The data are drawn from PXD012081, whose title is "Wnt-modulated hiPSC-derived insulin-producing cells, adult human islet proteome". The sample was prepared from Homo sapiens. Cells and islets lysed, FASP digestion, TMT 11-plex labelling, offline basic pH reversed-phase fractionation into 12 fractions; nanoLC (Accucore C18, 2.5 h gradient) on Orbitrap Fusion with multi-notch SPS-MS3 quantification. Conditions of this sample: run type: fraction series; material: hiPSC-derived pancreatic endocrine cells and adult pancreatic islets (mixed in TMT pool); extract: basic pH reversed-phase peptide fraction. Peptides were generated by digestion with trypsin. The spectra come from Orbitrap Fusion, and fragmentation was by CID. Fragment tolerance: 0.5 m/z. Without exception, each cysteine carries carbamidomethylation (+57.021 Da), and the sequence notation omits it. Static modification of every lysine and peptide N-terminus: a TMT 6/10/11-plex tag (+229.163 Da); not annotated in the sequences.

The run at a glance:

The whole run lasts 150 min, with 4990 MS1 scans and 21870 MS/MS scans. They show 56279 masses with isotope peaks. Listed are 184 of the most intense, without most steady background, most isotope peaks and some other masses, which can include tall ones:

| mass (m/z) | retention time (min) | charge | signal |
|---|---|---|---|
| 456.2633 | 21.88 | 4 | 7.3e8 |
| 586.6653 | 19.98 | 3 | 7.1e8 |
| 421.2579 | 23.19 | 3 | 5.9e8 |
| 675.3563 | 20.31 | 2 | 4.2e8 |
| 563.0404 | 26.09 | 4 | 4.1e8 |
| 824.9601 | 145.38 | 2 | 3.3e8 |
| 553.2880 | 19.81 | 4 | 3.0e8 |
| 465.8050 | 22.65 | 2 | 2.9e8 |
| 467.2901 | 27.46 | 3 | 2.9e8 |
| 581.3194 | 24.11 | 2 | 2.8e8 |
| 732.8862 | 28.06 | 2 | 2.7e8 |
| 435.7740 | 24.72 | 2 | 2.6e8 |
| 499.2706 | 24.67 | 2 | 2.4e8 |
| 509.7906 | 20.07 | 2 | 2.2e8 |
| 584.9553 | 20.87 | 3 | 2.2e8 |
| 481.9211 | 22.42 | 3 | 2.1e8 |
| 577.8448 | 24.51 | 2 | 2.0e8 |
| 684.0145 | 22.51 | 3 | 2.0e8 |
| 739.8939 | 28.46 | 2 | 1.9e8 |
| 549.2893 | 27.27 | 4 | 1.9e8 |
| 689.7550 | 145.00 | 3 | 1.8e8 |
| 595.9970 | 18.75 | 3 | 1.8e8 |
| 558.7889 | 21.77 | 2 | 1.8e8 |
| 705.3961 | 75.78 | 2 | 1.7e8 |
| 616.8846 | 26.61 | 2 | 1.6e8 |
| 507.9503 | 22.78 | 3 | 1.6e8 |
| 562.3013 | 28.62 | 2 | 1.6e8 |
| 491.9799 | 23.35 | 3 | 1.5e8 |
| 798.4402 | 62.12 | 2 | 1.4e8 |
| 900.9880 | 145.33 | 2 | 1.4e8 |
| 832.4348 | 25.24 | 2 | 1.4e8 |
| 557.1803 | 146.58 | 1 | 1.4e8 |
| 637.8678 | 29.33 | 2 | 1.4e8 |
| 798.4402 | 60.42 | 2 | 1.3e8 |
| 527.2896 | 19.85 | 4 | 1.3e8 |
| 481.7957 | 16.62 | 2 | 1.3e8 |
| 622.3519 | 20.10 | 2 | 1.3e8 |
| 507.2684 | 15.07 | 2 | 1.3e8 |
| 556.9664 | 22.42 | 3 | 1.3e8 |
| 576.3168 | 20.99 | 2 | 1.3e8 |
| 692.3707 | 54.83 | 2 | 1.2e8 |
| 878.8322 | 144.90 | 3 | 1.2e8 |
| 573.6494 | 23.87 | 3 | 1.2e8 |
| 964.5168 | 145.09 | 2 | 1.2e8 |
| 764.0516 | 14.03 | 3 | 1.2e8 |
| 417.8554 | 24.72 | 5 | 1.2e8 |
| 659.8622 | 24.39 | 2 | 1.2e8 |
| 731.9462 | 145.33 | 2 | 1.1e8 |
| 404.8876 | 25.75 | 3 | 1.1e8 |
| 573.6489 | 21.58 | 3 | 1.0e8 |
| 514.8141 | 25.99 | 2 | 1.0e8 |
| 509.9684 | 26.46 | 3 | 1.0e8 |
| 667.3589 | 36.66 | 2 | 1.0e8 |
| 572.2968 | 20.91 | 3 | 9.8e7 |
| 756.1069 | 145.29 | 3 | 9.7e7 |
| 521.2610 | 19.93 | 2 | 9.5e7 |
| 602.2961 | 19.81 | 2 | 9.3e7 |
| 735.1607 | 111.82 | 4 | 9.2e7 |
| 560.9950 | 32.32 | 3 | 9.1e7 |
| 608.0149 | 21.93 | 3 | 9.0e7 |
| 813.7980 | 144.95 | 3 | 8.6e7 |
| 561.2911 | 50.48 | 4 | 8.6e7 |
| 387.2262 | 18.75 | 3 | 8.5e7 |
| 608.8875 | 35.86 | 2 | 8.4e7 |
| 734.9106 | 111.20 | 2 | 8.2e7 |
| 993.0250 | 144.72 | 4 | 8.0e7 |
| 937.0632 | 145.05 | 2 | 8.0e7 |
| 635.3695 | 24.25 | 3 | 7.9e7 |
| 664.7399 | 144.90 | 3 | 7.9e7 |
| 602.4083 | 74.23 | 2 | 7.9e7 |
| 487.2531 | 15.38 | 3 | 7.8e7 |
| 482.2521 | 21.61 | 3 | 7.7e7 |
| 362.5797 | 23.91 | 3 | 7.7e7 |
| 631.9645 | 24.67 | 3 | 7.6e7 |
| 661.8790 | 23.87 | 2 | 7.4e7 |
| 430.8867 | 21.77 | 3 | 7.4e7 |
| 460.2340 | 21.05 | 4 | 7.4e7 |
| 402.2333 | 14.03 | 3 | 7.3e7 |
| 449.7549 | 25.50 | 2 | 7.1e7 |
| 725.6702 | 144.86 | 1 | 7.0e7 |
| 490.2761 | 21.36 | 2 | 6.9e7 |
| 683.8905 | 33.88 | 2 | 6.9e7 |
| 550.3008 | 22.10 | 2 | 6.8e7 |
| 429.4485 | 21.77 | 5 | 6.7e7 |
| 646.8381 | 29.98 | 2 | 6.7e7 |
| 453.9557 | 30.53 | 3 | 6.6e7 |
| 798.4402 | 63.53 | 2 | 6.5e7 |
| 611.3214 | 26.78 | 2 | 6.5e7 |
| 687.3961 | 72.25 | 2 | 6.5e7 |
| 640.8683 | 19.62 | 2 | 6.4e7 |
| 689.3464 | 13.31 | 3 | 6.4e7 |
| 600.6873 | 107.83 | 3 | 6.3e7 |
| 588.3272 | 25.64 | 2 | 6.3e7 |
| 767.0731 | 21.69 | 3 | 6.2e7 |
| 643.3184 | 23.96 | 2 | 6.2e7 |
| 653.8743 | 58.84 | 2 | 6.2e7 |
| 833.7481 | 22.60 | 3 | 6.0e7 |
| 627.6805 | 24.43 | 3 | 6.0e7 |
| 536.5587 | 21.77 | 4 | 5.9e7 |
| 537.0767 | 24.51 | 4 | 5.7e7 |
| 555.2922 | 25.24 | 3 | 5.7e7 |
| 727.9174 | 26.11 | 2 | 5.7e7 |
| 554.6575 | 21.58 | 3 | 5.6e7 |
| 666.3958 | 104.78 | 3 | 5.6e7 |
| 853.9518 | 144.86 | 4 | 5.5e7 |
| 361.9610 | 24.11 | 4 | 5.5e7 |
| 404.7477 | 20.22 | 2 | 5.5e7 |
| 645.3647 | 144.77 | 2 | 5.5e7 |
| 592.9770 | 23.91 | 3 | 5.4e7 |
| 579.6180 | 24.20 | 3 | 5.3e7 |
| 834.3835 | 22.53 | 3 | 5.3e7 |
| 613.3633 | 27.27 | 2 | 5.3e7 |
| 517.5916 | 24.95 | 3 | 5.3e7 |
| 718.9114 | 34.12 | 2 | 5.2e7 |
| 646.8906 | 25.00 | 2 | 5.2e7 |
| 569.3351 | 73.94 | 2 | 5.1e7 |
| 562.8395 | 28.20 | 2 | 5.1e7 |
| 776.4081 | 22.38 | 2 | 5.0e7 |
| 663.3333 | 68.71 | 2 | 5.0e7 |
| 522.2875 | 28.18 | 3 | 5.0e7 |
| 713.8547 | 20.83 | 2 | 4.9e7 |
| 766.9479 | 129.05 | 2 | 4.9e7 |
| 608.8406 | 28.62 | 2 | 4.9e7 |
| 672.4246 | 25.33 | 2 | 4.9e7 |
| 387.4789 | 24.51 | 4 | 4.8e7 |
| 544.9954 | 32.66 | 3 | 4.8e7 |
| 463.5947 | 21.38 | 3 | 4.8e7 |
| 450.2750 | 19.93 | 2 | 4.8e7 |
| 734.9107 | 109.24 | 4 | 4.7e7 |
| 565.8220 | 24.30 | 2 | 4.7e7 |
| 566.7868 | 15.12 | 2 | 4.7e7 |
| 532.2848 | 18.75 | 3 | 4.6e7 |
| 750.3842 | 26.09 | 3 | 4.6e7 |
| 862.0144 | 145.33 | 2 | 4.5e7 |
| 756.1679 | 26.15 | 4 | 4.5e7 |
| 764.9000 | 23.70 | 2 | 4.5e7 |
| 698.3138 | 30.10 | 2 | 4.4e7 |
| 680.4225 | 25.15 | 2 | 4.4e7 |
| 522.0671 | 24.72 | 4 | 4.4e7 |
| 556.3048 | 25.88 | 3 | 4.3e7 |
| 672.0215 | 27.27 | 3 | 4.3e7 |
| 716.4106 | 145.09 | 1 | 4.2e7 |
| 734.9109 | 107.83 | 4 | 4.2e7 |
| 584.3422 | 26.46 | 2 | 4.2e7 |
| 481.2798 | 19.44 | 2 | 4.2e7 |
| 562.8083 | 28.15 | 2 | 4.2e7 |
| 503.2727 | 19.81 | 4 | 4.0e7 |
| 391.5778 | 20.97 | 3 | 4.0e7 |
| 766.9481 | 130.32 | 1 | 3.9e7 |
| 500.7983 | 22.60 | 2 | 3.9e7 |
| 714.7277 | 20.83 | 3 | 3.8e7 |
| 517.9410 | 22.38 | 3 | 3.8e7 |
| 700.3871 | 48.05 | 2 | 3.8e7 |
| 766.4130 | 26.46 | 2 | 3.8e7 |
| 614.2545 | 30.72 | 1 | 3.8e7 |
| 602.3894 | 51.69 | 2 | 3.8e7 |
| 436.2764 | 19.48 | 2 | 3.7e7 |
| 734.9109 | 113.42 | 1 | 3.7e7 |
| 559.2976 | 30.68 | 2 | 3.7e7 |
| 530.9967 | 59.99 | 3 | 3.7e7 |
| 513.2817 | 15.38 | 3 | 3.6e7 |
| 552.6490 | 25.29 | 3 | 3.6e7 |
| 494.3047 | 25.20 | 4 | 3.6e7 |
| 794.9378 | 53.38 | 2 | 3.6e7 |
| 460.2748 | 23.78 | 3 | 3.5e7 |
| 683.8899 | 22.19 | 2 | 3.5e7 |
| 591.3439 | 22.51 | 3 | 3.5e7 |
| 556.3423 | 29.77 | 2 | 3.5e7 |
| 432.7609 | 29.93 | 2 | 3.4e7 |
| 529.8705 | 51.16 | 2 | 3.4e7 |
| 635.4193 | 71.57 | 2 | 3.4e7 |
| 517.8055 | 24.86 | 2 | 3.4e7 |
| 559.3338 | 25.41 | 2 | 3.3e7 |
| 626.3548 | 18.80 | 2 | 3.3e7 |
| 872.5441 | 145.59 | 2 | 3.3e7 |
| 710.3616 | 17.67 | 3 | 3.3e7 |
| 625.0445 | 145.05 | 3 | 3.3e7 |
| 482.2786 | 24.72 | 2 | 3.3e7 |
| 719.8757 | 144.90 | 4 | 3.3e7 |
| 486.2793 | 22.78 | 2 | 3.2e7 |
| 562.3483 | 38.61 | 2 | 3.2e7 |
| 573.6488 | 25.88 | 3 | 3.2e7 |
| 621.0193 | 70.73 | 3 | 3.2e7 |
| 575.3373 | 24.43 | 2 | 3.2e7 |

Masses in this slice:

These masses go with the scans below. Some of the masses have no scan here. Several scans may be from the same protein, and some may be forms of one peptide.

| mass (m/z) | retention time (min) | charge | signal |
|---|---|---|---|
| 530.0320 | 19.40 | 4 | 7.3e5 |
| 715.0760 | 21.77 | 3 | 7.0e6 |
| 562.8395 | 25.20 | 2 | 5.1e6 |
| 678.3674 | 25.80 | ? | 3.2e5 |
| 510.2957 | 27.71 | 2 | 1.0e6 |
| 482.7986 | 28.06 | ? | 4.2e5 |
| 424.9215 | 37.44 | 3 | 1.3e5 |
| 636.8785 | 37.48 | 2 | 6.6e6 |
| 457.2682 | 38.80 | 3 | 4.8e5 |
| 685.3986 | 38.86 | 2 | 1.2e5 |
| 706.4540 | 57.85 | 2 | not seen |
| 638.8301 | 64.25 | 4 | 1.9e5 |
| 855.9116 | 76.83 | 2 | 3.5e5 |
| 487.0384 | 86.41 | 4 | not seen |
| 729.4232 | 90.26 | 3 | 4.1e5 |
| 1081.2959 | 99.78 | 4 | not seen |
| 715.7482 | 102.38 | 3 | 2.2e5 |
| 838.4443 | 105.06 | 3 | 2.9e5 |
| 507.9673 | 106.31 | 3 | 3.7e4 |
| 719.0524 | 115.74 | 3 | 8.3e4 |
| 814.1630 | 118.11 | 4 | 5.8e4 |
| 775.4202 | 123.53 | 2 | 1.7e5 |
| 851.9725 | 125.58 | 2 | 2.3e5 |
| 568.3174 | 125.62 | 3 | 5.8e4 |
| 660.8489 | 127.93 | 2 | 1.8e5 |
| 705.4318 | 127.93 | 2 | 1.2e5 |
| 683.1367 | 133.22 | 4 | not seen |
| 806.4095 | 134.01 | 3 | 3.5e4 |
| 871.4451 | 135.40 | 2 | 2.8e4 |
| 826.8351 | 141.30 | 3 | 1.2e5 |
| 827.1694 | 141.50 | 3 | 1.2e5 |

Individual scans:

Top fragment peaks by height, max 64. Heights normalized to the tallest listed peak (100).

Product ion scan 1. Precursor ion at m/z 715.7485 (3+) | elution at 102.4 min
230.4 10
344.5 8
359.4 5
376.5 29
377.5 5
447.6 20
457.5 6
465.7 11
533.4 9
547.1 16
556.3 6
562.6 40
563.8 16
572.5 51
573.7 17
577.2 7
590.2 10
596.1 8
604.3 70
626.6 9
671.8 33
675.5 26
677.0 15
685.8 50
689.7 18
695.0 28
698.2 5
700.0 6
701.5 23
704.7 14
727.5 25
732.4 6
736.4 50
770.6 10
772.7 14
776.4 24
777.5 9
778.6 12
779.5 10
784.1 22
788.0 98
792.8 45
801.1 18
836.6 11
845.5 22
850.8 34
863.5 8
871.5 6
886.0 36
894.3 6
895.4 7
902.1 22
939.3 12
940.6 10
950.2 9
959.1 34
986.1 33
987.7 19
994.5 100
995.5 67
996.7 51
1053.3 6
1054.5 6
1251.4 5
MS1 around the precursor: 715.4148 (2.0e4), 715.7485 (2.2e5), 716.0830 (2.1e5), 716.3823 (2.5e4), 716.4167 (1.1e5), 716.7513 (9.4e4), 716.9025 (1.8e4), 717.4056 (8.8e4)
Fragment matches: 376.5 y1; 562.6 y2; 675.5 y3; 776.4 y4; 344.5 b1; 457.5 b2; 572.5 b3; 465.7 b4++; 547.1 b5++; 604.3 b6++; 685.8 b7++; 736.4 b8++; 792.8 b9++; 359.4 y1-NH3; 778.6 y8-H2O++; 377.5 y1 isotope; 573.7 b3 isotope; 777.5 y4 isotope
Top hit: NIDKYNYTLWK
Confidence in the match: 0.99
From: Protein TASOR (TASOR, Q9UK61)

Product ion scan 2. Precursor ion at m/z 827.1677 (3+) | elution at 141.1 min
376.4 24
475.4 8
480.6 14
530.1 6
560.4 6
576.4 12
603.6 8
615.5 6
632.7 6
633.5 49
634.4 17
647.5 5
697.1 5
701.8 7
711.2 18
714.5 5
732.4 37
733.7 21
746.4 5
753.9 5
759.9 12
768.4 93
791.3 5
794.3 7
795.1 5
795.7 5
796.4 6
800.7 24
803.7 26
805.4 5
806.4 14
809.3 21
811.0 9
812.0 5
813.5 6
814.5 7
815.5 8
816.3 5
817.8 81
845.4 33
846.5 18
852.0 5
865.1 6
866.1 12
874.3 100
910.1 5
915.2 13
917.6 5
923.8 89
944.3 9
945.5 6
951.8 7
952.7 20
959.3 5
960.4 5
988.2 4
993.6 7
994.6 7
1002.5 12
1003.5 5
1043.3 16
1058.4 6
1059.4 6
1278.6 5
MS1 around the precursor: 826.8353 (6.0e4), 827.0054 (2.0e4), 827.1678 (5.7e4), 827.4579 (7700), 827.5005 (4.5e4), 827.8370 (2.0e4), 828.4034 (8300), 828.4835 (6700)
Fragment matches: 376.4 y1; 475.4 y2; 576.4 y3; 633.5 y4; 732.4 y5; 845.4 y6; 480.6 b5++; 603.6 b7++; 711.2 b9++; 768.4 b10++; 817.8 b11++; 874.3 b12++; 923.8 b13++; 952.7 b14++; 615.5 y4-H2O; 714.5 y5-H2O; 915.2 b13-H2O++; 759.9 b10-NH3++ or b10-H2O++; 634.4 y4 isotope; 846.5 y6 isotope
Top hit: KLGSDVFSQN[Deamidated]VIVGTVK
Confidence in the match: 0.75
Also possible: KLGSDVFSQNVIVGTVK isolated at M+1 [0.10]; KLGSDVFSQ[Deamidated]NVIVGTVK [0.05]
The extra dalton could be deamidation or an isotope peak.
From: Calcium-independent phospholipase A2-gamma (PNPLA8, Q9NP80)

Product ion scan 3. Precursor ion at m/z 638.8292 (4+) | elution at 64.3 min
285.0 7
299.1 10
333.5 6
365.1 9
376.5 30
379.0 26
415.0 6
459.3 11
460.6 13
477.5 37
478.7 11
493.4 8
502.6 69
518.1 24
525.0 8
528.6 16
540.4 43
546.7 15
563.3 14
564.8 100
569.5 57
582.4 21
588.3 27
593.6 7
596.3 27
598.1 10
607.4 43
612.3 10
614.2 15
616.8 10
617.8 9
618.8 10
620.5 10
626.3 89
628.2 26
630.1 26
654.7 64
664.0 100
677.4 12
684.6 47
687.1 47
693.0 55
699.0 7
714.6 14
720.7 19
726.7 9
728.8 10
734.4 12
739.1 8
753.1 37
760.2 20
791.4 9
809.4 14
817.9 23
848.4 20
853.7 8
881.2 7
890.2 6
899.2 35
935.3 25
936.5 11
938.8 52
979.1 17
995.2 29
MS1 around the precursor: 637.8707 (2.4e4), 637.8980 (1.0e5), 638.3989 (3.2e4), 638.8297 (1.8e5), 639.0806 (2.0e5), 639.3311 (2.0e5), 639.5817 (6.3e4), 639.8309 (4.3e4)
Fragment matches: 376.5 y1; 477.5 y2; 677.4 y4; 525.0 y9++; 593.6 y10++; 760.2 y13++; 817.9 y14++; 899.2 y15++; 979.1 y16++; 699.0 y17+++; 459.3 b3; 596.3 b4; 299.1 b4++; 379.0 b5++; 518.1 b7++; 628.2 b9++; 684.6 b10++; 753.1 b11++; 502.6 b11+++; 540.4 b12+++; 607.4 b15+++; 938.8 b16++; 626.3 b16+++; 995.2 b17++; 664.0 b17+++; 890.2 y15-H2O++; 478.7 y2 isotope
Top hit: GATHCYDGYIHLSGGGLSTK
Confidence in the match: 0.99
From: CD177 antigen (CD177, Q8N6Q3)

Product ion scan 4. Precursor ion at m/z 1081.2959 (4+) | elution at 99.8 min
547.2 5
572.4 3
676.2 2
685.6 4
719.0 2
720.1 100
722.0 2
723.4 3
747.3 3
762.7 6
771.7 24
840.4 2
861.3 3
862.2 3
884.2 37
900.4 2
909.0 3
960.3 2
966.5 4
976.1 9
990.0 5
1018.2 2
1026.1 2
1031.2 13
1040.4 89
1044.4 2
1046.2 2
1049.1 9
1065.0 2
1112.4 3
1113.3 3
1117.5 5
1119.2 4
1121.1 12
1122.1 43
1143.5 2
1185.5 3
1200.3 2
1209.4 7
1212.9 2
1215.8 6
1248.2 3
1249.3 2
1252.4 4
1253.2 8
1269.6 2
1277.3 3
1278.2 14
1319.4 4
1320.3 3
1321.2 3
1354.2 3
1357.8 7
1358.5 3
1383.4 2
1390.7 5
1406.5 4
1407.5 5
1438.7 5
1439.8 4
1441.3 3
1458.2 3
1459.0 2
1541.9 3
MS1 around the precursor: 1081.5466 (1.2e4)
Fragment matches: 547.2 y5; 676.2 y6; 747.3 y7; 861.3 y8; 1319.4 y12; 1406.5 y13; 1121.1 y22++; 1185.5 y23++; 1143.5 b6; 1541.9 b10; 771.7 b10++; 884.2 b12++; 976.1 b14++; 1040.4 b15++; 1357.8 b22++; 1031.2 b15-H2O++; 1320.3 y12 isotope
Top hit: NKIEEAPEATPQPSQPGPSSPISLSAEEENAEGEVSR isolated at M+2
Confidence in the match: 0.90
From: SWI/SNF-related matrix-associated actin-dependent regulator of chromatin subfamily A containing DEAD/H box 1 (SMARCAD1, Q9H4L7)

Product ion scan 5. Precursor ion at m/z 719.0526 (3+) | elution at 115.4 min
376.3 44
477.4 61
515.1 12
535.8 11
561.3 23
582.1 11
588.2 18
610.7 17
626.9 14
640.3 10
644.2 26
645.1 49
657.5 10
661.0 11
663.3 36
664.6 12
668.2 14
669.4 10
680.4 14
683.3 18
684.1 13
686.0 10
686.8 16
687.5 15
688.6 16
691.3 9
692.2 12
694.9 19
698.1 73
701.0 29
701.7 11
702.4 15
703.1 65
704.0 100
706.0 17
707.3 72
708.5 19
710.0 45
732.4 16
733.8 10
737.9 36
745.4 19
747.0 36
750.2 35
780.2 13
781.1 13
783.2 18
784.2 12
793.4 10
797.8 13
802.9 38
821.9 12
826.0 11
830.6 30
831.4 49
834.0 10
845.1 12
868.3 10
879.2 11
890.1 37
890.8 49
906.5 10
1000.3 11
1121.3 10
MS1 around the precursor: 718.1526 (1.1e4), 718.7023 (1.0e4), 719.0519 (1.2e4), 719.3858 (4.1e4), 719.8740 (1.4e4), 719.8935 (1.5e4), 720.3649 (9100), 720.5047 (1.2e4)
Fragment matches: 376.3 y1; 477.4 y2; 663.3 y3; 750.2 y4; 515.1 b3; 561.3 b8++; 610.7 b9++; 703.1 b11++; 747.0 b12++; 890.8 b14++; 732.4 y4-H2O; 737.9 b12-H2O++
Top hit: VGEYSNLEVNASWTK
Confidence in the match: 0.99
From: Endoribonuclease Dicer (DICER1, Q9UPY3)

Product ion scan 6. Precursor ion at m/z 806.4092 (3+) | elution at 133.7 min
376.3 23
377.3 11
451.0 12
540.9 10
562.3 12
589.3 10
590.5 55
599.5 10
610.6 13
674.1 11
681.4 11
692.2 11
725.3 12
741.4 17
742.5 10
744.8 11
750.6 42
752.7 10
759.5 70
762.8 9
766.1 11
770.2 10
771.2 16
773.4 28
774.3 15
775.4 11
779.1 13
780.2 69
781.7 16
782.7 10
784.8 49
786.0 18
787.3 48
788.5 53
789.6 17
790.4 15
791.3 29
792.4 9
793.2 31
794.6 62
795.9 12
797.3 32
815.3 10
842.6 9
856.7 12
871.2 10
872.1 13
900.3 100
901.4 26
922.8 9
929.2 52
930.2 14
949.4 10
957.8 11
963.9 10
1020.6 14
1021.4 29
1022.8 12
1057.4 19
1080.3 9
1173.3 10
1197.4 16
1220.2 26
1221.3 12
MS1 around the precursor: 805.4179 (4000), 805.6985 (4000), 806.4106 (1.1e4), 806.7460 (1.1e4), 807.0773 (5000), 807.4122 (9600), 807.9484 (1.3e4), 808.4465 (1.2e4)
Fragment matches: 562.3 y5; 725.3 y6; 872.1 y7; 929.2 y8; 1057.4 y9; 1220.2 y10; 610.6 y10++; 759.5 y13++; 674.1 b4; 787.3 b5; 900.3 b6; 1197.4 b9; 744.8 b11++; 773.4 b12++; 770.2 b5-NH3; 901.4 b6 isotope; 930.2 y8 isotope; 1221.3 y10 isotope
Top hit: SNGWILPTVYQGM[Oxidation]YNATTR
Confidence in the match: 0.99
From: Aflatoxin B1 aldehyde reductase member 2 (AKR7A2, O43488)

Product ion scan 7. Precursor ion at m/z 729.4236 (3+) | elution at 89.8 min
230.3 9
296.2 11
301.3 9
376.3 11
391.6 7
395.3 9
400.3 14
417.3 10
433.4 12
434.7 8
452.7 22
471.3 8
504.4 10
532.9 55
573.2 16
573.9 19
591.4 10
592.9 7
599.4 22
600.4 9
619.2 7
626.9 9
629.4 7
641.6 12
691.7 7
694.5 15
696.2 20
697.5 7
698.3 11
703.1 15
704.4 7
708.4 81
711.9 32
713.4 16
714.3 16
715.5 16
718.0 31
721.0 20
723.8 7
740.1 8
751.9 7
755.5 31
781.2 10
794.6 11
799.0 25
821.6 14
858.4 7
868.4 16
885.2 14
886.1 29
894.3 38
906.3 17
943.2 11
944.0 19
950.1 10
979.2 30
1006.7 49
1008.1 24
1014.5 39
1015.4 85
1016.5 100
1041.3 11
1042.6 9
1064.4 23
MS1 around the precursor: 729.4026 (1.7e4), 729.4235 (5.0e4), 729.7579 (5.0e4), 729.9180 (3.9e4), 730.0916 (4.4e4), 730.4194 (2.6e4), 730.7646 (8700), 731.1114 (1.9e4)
Fragment matches: 417.3 y3; 794.6 y11++; 858.4 y12++; 894.3 y13++; 944.0 y14++; 301.3 b1; 400.3 b2; 471.3 b3; 599.4 b4; 1006.7 b14++; 694.5 y9++ or b5-H2O; 723.8 parent-H2O+++; 600.4 b4 isotope
Top hit: AVAQLSLELEKEQNR
Confidence in the match: 0.99
From: Coiled-coil domain-containing protein 127 (CCDC127, Q96BQ5)

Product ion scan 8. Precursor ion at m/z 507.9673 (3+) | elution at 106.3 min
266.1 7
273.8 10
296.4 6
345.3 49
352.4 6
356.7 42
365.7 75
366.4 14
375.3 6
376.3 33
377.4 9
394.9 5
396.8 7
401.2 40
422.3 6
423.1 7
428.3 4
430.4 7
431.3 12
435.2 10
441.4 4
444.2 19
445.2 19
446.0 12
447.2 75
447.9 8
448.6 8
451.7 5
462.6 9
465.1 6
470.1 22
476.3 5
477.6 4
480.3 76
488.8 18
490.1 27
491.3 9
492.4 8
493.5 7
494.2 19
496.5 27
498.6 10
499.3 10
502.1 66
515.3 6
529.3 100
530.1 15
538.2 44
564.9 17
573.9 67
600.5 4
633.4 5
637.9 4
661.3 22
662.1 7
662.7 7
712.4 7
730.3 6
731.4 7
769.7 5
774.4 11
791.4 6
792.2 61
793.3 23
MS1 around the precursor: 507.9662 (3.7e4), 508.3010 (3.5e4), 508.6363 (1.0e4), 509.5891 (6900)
Fragment matches: 376.3 y1; 447.2 y2; 273.8 y3++; 633.4 y4; 730.3 y5; 365.7 y5++; 431.3 y6++; 661.3 b4; 792.2 b5; 396.8 b5++; 445.2 b6++; 538.2 b8++; 573.9 b9++; 564.9 b9-H2O++; 502.1 parent-H2O+++; 377.4 y1 isotope; 793.3 b5 isotope
Top hit: GFINMPSVAK
Confidence in the match: 0.99
From: PHD finger protein 3 (PHF3, Q92576)

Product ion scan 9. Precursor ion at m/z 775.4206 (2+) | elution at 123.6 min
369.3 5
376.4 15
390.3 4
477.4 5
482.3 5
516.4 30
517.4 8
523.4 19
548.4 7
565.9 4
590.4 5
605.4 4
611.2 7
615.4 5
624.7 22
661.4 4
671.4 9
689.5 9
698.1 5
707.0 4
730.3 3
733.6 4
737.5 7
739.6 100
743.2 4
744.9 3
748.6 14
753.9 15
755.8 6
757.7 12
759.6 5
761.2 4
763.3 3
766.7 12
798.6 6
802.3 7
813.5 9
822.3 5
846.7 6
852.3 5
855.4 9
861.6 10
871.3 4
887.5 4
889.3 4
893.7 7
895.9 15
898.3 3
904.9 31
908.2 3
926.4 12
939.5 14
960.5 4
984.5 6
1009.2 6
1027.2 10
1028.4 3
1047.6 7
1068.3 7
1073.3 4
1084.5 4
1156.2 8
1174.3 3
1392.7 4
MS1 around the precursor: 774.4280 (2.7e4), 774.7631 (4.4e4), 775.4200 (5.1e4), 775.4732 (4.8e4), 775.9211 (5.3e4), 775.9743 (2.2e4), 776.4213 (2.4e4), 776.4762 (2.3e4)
Fragment matches: 376.4 y1; 523.4 y2; 739.6 y4; 939.5 y6; 611.2 b3; 926.4 b6; 766.7 parent-H2O++
Top hit: YFASIDTM[Oxidation]K
Confidence in the match: 0.99
From: Otoferlin (OTOF, Q9HC10)

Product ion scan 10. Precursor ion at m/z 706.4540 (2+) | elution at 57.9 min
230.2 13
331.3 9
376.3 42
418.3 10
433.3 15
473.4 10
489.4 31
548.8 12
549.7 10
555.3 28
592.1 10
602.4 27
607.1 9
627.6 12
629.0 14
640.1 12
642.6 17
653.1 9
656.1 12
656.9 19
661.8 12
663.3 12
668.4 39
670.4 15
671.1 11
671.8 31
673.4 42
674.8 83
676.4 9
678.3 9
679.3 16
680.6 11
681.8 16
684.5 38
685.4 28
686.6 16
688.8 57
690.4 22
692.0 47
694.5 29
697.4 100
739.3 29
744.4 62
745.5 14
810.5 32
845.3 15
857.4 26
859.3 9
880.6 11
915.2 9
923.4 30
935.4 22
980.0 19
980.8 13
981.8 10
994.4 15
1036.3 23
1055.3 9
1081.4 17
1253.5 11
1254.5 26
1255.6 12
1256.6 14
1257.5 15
Fragment matches: 376.3 y1; 489.4 y2; 602.4 y3; 673.4 y4; 744.4 y5; 857.4 y6; 994.4 y7; 331.3 b1; 418.3 b2; 555.3 b3; 668.4 b4; 739.3 b5; 810.5 b6; 923.4 b7; 697.4 parent-H2O++; 745.5 y5 isotope
Top hit: TSHLAALLK
Confidence in the match: 0.99
From: 28S rRNA (cytosine-C(5))-methyltransferase (NSUN5, Q96P11) (or a close relative)

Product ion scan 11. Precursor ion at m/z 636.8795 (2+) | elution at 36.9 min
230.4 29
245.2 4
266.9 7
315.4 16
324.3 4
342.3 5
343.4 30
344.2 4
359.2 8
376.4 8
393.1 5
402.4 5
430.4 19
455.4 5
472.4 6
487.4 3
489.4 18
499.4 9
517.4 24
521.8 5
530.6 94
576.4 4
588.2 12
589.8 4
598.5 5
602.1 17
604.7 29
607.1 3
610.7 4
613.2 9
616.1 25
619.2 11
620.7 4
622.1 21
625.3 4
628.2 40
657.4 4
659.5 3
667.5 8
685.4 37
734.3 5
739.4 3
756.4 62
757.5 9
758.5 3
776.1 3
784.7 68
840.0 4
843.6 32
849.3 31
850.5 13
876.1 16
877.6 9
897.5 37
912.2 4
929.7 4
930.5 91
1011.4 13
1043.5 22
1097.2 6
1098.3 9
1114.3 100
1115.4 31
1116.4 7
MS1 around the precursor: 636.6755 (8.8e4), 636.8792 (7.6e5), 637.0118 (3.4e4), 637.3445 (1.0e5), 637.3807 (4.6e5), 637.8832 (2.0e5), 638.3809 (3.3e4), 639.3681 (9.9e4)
Fragment matches: 376.4 y3; 588.2 y5; 659.5 y6; 756.4 y7; 843.6 y8; 930.5 y9; 343.4 b1; 430.4 b2; 517.4 b3; 685.4 b5; 784.7 b6; 897.5 b7; 245.2 y2-NH3; 359.2 y3-NH3; 472.4 y4-NH3; 739.4 y7-NH3; 499.4 b3-H2O; 667.5 b5-H2O; 315.4 a1; 402.4 a2; 657.4 a5; 489.4 y4 or a3; 628.2 parent-H2O++; 757.5 y7 isotope
Top hit: LSSPAVINSR
Confidence in the match: 0.99
From: Trypsin-2 (PRSS2, P07478)

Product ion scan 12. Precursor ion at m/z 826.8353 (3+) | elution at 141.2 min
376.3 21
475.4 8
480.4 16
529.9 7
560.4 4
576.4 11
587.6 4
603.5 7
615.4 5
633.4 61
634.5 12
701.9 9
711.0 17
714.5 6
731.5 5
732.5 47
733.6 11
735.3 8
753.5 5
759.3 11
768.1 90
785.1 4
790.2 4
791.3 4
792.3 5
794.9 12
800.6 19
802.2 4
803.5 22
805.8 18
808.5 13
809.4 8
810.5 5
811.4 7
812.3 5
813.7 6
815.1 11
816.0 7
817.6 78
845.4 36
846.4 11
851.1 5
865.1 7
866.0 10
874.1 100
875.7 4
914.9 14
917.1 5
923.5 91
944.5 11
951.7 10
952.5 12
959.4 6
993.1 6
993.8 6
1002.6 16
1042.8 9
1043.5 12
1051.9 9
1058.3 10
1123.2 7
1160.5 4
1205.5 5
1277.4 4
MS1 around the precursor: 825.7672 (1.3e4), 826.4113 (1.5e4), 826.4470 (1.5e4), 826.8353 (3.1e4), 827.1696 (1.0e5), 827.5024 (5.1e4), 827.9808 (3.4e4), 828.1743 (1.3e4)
Fragment matches: 376.3 y1; 475.4 y2; 576.4 y3; 633.4 y4; 732.5 y5; 845.4 y6; 944.5 y7; 587.6 b1; 959.4 b5; 480.4 b5++; 1205.5 b7; 603.5 b7++; 768.1 b10++; 817.6 b11++; 874.1 b12++; 923.5 b13++; 952.5 b14++; 1002.6 b15++; 1051.9 b16++; 615.4 y4-H2O; 714.5 y5-H2O; 808.5 b11-H2O++; 701.9 b9-H2O++ or y11-H2O++; 711.0 y11++ or b9++; 634.5 y4 isotope; 733.6 y5 isotope; 846.4 y6 isotope
Top hit: KLGSDVFSQNVIVGTVK
Confidence in the match: 0.98
From: Calcium-independent phospholipase A2-gamma (PNPLA8, Q9NP80)

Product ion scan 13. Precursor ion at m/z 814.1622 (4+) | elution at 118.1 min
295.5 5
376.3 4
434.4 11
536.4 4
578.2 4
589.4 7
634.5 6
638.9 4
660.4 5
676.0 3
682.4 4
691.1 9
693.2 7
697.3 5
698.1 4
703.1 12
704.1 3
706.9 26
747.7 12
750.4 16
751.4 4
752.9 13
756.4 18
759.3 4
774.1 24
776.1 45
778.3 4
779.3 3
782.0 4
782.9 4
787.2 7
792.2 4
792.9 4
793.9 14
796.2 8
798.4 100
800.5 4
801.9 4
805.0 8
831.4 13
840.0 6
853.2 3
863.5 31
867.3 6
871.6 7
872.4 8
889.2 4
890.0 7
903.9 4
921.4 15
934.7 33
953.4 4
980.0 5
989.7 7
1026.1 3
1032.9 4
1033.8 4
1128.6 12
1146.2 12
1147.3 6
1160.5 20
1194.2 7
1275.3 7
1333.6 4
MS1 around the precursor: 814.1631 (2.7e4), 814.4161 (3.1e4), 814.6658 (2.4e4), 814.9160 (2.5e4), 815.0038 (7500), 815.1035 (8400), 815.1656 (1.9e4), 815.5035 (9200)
Fragment matches: 589.4 y3; 434.4 y5++; 759.3 y10++; 921.4 y13++; 1160.5 y17++; 774.1 y17+++; 750.4 b5; 863.5 b6; 706.9 b11++; 756.4 b12++; 989.7 b16++; 1194.2 b19++; 1128.6 b9-H2O; 747.7 b12-H2O++ or b12-NH3++; 751.4 b5 isotope
Top hit: FTGTNIAPDEHVQPQLM[Oxidation]FDYDGKR
Confidence in the match: 0.98
From: Pre-mRNA-splicing factor SLU7 (SLU7, O95391)

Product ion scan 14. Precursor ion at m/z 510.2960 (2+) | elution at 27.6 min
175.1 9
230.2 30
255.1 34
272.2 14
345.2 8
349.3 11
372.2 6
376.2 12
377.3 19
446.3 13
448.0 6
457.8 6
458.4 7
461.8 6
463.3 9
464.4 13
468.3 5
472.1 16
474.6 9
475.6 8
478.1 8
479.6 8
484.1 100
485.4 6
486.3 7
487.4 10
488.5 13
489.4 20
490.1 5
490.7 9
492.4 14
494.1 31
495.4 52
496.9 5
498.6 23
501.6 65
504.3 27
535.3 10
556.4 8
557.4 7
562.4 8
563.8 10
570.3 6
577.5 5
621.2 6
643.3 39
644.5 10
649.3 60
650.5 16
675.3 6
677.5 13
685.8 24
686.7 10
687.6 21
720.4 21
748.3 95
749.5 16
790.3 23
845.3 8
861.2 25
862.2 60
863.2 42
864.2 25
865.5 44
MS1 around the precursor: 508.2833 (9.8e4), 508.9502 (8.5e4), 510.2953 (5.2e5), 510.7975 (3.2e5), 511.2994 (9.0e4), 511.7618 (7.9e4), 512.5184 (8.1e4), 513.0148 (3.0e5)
Fragment matches: 175.1 y1; 272.2 y2; 556.4 y5; 643.3 y6; 377.3 b1; 464.4 b2; 535.3 b3; 649.3 b4; 748.3 b5; 845.3 b6; 468.3 y4-NH3; 446.3 b2-H2O; 349.3 a1; 501.6 parent-H2O++; 650.5 b4 isotope
Top hit: FSANVPR
Confidence in the match: 0.99
From: Endoribonuclease Dicer (DICER1, Q9UPY3)

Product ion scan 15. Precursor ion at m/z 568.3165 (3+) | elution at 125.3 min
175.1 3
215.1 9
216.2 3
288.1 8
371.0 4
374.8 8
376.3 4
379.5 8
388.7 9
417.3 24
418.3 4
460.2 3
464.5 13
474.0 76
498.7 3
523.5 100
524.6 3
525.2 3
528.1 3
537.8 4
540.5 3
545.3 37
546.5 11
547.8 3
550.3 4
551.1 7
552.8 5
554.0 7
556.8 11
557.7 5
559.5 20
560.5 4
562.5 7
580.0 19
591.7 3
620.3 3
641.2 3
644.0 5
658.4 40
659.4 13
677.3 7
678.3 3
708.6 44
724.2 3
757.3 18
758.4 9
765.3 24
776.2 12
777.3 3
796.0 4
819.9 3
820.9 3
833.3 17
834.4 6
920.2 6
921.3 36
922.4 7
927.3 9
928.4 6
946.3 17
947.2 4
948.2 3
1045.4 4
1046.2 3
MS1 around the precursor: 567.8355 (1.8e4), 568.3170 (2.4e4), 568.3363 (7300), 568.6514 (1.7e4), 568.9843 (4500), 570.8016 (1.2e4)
Fragment matches: 175.1 y1; 288.1 y2; 545.3 y4; 658.4 y5; 757.3 y6; 379.5 y6++; 927.3 y8; 620.3 b3; 677.3 b4; 776.2 b5; 388.7 b5++; 833.3 b6; 946.3 b7; 1045.4 b8; 523.5 b8++; 580.0 b9++; 644.0 b10++; 708.6 b11++; 765.3 b12++; 528.1 y4-NH3; 641.2 y5-NH3; 417.3 b6++ or y3; 464.5 y8++ or b7-H2O++; 474.0 b7++ or b2-H2O; 546.5 y4 isotope; 659.4 y5 isotope; 678.3 b4 isotope; 758.4 y6 isotope; 777.3 b5 isotope; 834.4 b6 isotope; 947.2 b7 isotope; 1046.2 b8 isotope
Top hit: M[Oxidation]DQGVGLVLQELR
Confidence in the match: 0.99
From: N-sulphoglucosamine sulphohydrolase (SGSH, P51688)

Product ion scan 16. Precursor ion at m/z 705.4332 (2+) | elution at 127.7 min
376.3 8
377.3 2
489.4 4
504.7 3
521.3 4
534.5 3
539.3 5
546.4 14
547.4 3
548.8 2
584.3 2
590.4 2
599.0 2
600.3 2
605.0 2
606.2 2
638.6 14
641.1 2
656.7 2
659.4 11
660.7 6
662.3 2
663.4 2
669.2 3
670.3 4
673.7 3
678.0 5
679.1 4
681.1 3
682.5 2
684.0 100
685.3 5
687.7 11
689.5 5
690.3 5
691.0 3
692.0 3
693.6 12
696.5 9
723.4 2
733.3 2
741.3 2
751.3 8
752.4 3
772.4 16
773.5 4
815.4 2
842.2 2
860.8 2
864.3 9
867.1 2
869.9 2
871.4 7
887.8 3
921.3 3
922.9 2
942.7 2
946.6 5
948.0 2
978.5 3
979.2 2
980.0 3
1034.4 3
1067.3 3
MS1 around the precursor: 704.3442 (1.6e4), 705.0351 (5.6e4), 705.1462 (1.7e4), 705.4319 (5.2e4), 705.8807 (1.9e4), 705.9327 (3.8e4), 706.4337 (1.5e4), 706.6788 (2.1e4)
Fragment matches: 376.3 y1; 546.4 y3; 659.4 y4; 751.3 b4; 864.3 b5; 1034.4 b7; 772.4 y5-H2O; 946.6 b6-NH3; 696.5 parent-H2O++; 377.3 y1 isotope; 547.4 y3 isotope; 752.4 b4 isotope
Top hit: LNYMLVAK
Confidence in the match: 0.25
From: Pyrin domain-containing protein 5 (PYDC5, W6CW81), if the peptide is right

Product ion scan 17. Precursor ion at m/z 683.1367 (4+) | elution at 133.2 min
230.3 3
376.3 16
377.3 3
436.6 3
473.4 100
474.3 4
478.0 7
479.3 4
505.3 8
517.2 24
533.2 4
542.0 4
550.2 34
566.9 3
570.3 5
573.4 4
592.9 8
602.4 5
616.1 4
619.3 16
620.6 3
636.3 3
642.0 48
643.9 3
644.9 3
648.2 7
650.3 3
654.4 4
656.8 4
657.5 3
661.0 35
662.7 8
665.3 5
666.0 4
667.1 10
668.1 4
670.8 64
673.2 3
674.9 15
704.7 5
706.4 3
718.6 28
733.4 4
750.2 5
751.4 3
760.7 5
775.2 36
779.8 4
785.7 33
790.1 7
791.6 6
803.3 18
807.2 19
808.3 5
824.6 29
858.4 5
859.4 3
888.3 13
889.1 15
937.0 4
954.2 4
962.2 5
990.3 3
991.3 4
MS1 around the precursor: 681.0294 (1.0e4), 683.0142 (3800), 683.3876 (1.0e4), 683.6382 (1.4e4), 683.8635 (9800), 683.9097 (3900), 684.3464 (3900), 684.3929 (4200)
Fragment matches: 376.3 y1; 505.3 y2; 619.3 y3; 750.2 y4; 807.2 y5; 718.6 b9++; 775.2 b10++; 824.6 b11++; 888.3 b12++; 962.2 b13++; 377.3 y1 isotope; 808.3 y5 isotope
Top hit: KVTQSAYAQIVQFGMNEK
Confidence in the match: 0.99
From: Mitochondrial inner membrane m-AAA protease component AFG3L2 (AFG3L2, Q9Y4W6)

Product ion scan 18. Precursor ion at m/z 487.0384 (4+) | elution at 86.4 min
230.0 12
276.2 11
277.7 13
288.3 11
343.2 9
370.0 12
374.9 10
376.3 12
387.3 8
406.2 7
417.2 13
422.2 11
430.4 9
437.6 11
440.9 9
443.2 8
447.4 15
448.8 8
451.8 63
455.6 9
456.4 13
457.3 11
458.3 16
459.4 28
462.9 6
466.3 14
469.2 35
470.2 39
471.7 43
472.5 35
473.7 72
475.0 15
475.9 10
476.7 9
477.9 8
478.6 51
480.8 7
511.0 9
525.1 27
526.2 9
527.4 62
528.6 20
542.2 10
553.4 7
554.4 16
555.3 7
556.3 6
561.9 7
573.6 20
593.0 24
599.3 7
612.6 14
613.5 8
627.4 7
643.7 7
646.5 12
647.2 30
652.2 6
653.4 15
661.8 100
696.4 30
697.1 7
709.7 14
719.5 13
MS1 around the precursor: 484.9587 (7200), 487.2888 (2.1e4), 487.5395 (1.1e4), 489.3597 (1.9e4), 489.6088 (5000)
Fragment matches: 288.3 y2; 417.2 y3; 554.4 y4; 653.4 y5; 661.8 y11++; 473.7 y12+++; 343.2 b1; 456.4 b2; 527.4 b3; 525.1 b8++; 573.6 b9++; 647.2 b10++; 696.4 b11++; 555.3 y4 isotope
Top hit: LLAPPGRNPFVHELR
Confidence in the match: 0.99
From: Lysophosphatidylcholine acyltransferase 1 (LPCAT1, Q8NF37)

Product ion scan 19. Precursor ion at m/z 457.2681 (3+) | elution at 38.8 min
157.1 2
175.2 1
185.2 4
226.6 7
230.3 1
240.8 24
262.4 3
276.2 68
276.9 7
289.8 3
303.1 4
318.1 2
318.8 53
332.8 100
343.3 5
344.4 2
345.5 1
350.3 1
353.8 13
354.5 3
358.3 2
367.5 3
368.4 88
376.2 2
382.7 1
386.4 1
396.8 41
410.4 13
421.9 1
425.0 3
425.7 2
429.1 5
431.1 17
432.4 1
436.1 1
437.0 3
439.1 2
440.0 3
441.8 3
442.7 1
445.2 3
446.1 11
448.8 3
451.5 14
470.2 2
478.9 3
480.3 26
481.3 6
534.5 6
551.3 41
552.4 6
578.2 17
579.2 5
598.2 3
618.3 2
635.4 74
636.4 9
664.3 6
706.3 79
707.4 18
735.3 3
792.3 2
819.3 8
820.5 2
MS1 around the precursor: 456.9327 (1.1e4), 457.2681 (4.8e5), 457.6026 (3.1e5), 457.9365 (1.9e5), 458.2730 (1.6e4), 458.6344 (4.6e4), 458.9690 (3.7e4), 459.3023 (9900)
Fragment matches: 303.1 y2; 431.1 y3; 578.2 y4; 635.4 y5; 318.1 y5++; 706.3 y6; 353.8 y6++; 819.3 y7; 410.4 y7++; 446.1 y8++; 480.3 b2; 240.8 b2++; 551.3 b3; 276.2 b3++; 664.3 b4; 332.8 b4++; 735.3 b5; 368.4 b5++; 792.3 b6; 396.8 b6++; 470.2 b7++; 451.5 parent-H2O+++; 481.3 b2 isotope; 552.4 b3 isotope; 579.2 y4 isotope; 636.4 y5 isotope; 707.4 y6 isotope; 820.5 y7 isotope
Top hit: LHALAGFQQR
Confidence in the match: 0.99
From: 28S rRNA (cytosine-C(5))-methyltransferase (NSUN5, Q96P11) (or a close relative)

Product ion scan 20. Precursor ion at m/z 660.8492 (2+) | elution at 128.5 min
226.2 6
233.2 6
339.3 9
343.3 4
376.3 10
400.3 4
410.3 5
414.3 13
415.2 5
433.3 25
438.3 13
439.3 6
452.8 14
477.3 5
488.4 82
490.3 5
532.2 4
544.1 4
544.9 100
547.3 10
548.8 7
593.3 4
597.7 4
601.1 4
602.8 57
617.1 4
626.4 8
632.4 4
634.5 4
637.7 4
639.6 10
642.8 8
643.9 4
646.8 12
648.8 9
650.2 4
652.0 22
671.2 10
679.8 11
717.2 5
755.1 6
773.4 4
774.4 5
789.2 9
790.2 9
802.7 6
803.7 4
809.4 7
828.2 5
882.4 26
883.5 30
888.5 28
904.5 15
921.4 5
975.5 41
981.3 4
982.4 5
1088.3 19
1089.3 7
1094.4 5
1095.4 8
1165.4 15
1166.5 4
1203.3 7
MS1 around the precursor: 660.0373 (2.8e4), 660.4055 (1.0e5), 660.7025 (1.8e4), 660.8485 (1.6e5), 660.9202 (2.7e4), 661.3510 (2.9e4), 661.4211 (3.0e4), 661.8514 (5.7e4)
Fragment matches: 233.2 y2; 532.2 y5; 343.3 b1; 414.3 b2; 626.4 b4; 789.2 b5; 904.5 b6; 975.5 b7; 652.0 parent-H2O++
Top hit: LAPDYDALDV
Confidence in the match: 0.90
From: Large ribosomal subunit protein uL23 (RPL23A, P62750)

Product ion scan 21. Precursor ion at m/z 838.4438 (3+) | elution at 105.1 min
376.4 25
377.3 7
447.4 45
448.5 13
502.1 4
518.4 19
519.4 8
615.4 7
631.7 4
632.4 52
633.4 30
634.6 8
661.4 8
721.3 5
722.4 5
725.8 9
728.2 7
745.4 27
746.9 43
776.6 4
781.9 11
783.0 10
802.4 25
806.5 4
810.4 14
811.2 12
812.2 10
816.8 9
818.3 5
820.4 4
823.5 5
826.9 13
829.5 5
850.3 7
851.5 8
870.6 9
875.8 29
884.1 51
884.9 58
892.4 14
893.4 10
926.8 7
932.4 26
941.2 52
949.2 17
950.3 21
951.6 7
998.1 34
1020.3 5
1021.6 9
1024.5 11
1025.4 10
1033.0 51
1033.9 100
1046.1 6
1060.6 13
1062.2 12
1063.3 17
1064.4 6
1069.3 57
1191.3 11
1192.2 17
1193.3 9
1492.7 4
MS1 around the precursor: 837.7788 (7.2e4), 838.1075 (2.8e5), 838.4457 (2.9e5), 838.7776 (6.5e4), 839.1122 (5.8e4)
Fragment matches: 376.4 y1; 447.4 y2; 518.4 y3; 632.4 y4; 745.4 y5; 892.4 y6; 725.8 y11++; 781.9 y12++; 951.6 b6; 884.9 b13++; 941.2 b14++; 1033.9 b16++; 615.4 y4-NH3; 802.4 b12-H2O++; 932.4 b14-H2O++; 1060.6 b17-H2O++; 1069.3 y17-H2O++ or b17++; 377.3 y1 isotope; 448.5 y2 isotope; 519.4 y3 isotope; 893.4 y6 isotope
Top hit: EHNIEVLEGNEQFINAAK
Confidence in the match: 0.90
From: Trypsin-2 (PRSS2, P07478) (or a close relative)

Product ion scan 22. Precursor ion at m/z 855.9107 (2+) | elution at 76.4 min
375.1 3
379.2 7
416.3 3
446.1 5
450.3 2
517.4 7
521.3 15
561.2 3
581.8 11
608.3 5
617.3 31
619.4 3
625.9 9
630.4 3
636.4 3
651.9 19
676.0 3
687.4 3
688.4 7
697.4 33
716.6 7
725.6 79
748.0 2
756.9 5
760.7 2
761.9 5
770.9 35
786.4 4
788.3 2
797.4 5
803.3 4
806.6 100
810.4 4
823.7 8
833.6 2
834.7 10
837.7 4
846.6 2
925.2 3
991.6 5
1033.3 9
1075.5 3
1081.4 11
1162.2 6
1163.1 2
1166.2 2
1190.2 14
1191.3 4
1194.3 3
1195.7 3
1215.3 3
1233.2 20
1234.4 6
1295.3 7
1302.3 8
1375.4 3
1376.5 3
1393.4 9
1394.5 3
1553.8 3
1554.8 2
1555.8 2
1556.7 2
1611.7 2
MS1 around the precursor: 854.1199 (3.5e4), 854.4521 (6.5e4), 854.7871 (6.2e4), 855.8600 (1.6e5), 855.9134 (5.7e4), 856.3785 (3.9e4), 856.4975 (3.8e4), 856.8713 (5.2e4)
Fragment matches: 521.3 y4; 636.4 y5; 1081.4 y9; 517.4 b2; 630.4 b3; 687.4 b4; 786.4 b5; 1075.5 b7; 619.4 y5-NH3
Top hit: WTIGVCEDSVCR
Confidence in the match: 0.90
From: Zinc finger protein RFP (TRIM27, P14373)

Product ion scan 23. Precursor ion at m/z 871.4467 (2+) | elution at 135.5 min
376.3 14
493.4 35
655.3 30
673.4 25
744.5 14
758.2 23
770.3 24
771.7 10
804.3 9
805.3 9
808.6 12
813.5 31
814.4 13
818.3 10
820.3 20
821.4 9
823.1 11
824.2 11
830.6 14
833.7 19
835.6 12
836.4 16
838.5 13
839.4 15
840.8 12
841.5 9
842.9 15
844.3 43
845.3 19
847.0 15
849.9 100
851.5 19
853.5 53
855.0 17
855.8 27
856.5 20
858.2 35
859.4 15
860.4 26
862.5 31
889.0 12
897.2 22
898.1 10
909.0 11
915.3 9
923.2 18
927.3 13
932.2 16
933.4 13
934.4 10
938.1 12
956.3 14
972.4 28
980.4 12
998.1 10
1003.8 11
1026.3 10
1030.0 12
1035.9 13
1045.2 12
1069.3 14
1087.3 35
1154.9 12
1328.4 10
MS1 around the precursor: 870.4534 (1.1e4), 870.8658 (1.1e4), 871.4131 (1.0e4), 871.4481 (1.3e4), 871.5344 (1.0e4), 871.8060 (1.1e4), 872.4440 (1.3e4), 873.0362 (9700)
Fragment matches: 655.3 y5; 770.3 y6; 1328.4 y11; 744.5 b5; 972.4 b7; 1087.3 b8; 980.4 y8-H2O; 839.4 b6-H2O; 862.5 parent-H2O++
Top hit: AICGLIDDYSMVR
Confidence in the match: 0.90
From: GPN-loop GTPase 3 (GPN3, Q9UHW5)

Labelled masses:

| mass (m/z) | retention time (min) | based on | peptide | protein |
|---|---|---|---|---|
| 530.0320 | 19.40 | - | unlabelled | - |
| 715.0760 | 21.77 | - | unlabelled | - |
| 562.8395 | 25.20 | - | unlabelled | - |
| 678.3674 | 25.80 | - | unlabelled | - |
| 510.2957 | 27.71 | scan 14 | FSANVPR | DICER1 |
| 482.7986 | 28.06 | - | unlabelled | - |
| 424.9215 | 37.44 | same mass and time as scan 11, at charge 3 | LSSPAVINSR | PRSS2 |
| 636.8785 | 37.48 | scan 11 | LSSPAVINSR | PRSS2 |
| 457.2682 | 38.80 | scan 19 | LHALAGFQQR | NSUN5 (or a close relative) |
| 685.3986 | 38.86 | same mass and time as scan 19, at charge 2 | LHALAGFQQR | NSUN5 (or a close relative) |
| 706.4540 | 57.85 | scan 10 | TSHLAALLK | NSUN5 (or a close relative) |
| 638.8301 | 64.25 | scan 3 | GATHCYDGYIHLSGGGLSTK | CD177 |
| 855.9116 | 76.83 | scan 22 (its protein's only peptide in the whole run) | WTIGVCEDSVCR | TRIM27 (rests on one peptide) |
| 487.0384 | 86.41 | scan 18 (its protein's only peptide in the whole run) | LLAPPGRNPFVHELR | LPCAT1 (rests on one peptide) |
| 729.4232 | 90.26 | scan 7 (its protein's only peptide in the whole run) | AVAQLSLELEKEQNR | CCDC127 (rests on one peptide) |
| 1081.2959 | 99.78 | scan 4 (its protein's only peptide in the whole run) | NKIEEAPEATPQPSQPGPSSPISLSAEEENAEGEVSR isolated at M+2 | SMARCAD1 (rests on one peptide) |
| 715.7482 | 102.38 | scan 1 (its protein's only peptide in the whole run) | NIDKYNYTLWK | TASOR (rests on one peptide) |
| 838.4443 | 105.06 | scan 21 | EHNIEVLEGNEQFINAAK | PRSS2 (or a close relative) |
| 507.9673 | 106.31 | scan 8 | GFINMPSVAK | PHF3 |
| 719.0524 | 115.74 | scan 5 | VGEYSNLEVNASWTK | DICER1 |
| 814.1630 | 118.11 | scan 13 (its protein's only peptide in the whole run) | FTGTNIAPDEHVQPQLM[Oxidation]FDYDGKR | SLU7 (rests on one peptide) |
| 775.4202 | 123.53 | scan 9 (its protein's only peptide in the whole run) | YFASIDTM[Oxidation]K | OTOF (rests on one peptide) |
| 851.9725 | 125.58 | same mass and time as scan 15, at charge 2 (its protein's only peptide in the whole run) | M[Oxidation]DQGVGLVLQELR | SGSH (rests on one peptide) |
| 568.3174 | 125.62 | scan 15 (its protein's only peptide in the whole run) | M[Oxidation]DQGVGLVLQELR | SGSH (rests on one peptide) |
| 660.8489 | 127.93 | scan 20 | LAPDYDALDV | RPL23A |
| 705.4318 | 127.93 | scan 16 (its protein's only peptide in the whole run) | LNYMLVAK (only a guess) | PYDC5, if the peptide is right (rests on one peptide) |
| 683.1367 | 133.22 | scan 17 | KVTQSAYAQIVQFGMNEK | AFG3L2 |
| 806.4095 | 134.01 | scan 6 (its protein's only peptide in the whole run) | SNGWILPTVYQGM[Oxidation]YNATTR | AKR7A2 (rests on one peptide) |
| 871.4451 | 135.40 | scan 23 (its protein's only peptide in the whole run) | AICGLIDDYSMVR | GPN3 (rests on one peptide) |
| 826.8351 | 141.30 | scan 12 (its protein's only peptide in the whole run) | KLGSDVFSQNVIVGTVK | PNPLA8 (rests on one peptide) |
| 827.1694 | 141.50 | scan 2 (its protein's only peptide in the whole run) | KLGSDVFSQN[Deamidated]VIVGTVK (uncertain) | PNPLA8 (rests on one peptide) |

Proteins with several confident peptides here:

- Scans 5 and 14: 2 peptides of Endoribonuclease Dicer (DICER1, Q9UPY3). These scans cover residues 121-135 and 1845-1851 of its 1922 residues.
- Scans 10 and 19: 2 peptides of 28S rRNA (cytosine-C(5))-methyltransferase (NSUN5, Q96P11). These scans cover residues 241-249 and 331-340 of its 429 residues. Each could also come from a close relative.
- Scans 11 and 21: 2 peptides of Trypsin-2 (PRSS2, P07478). These scans cover residues 75-92 and 113-122 of its 247 residues. 1 of the peptides could also come from a close relative.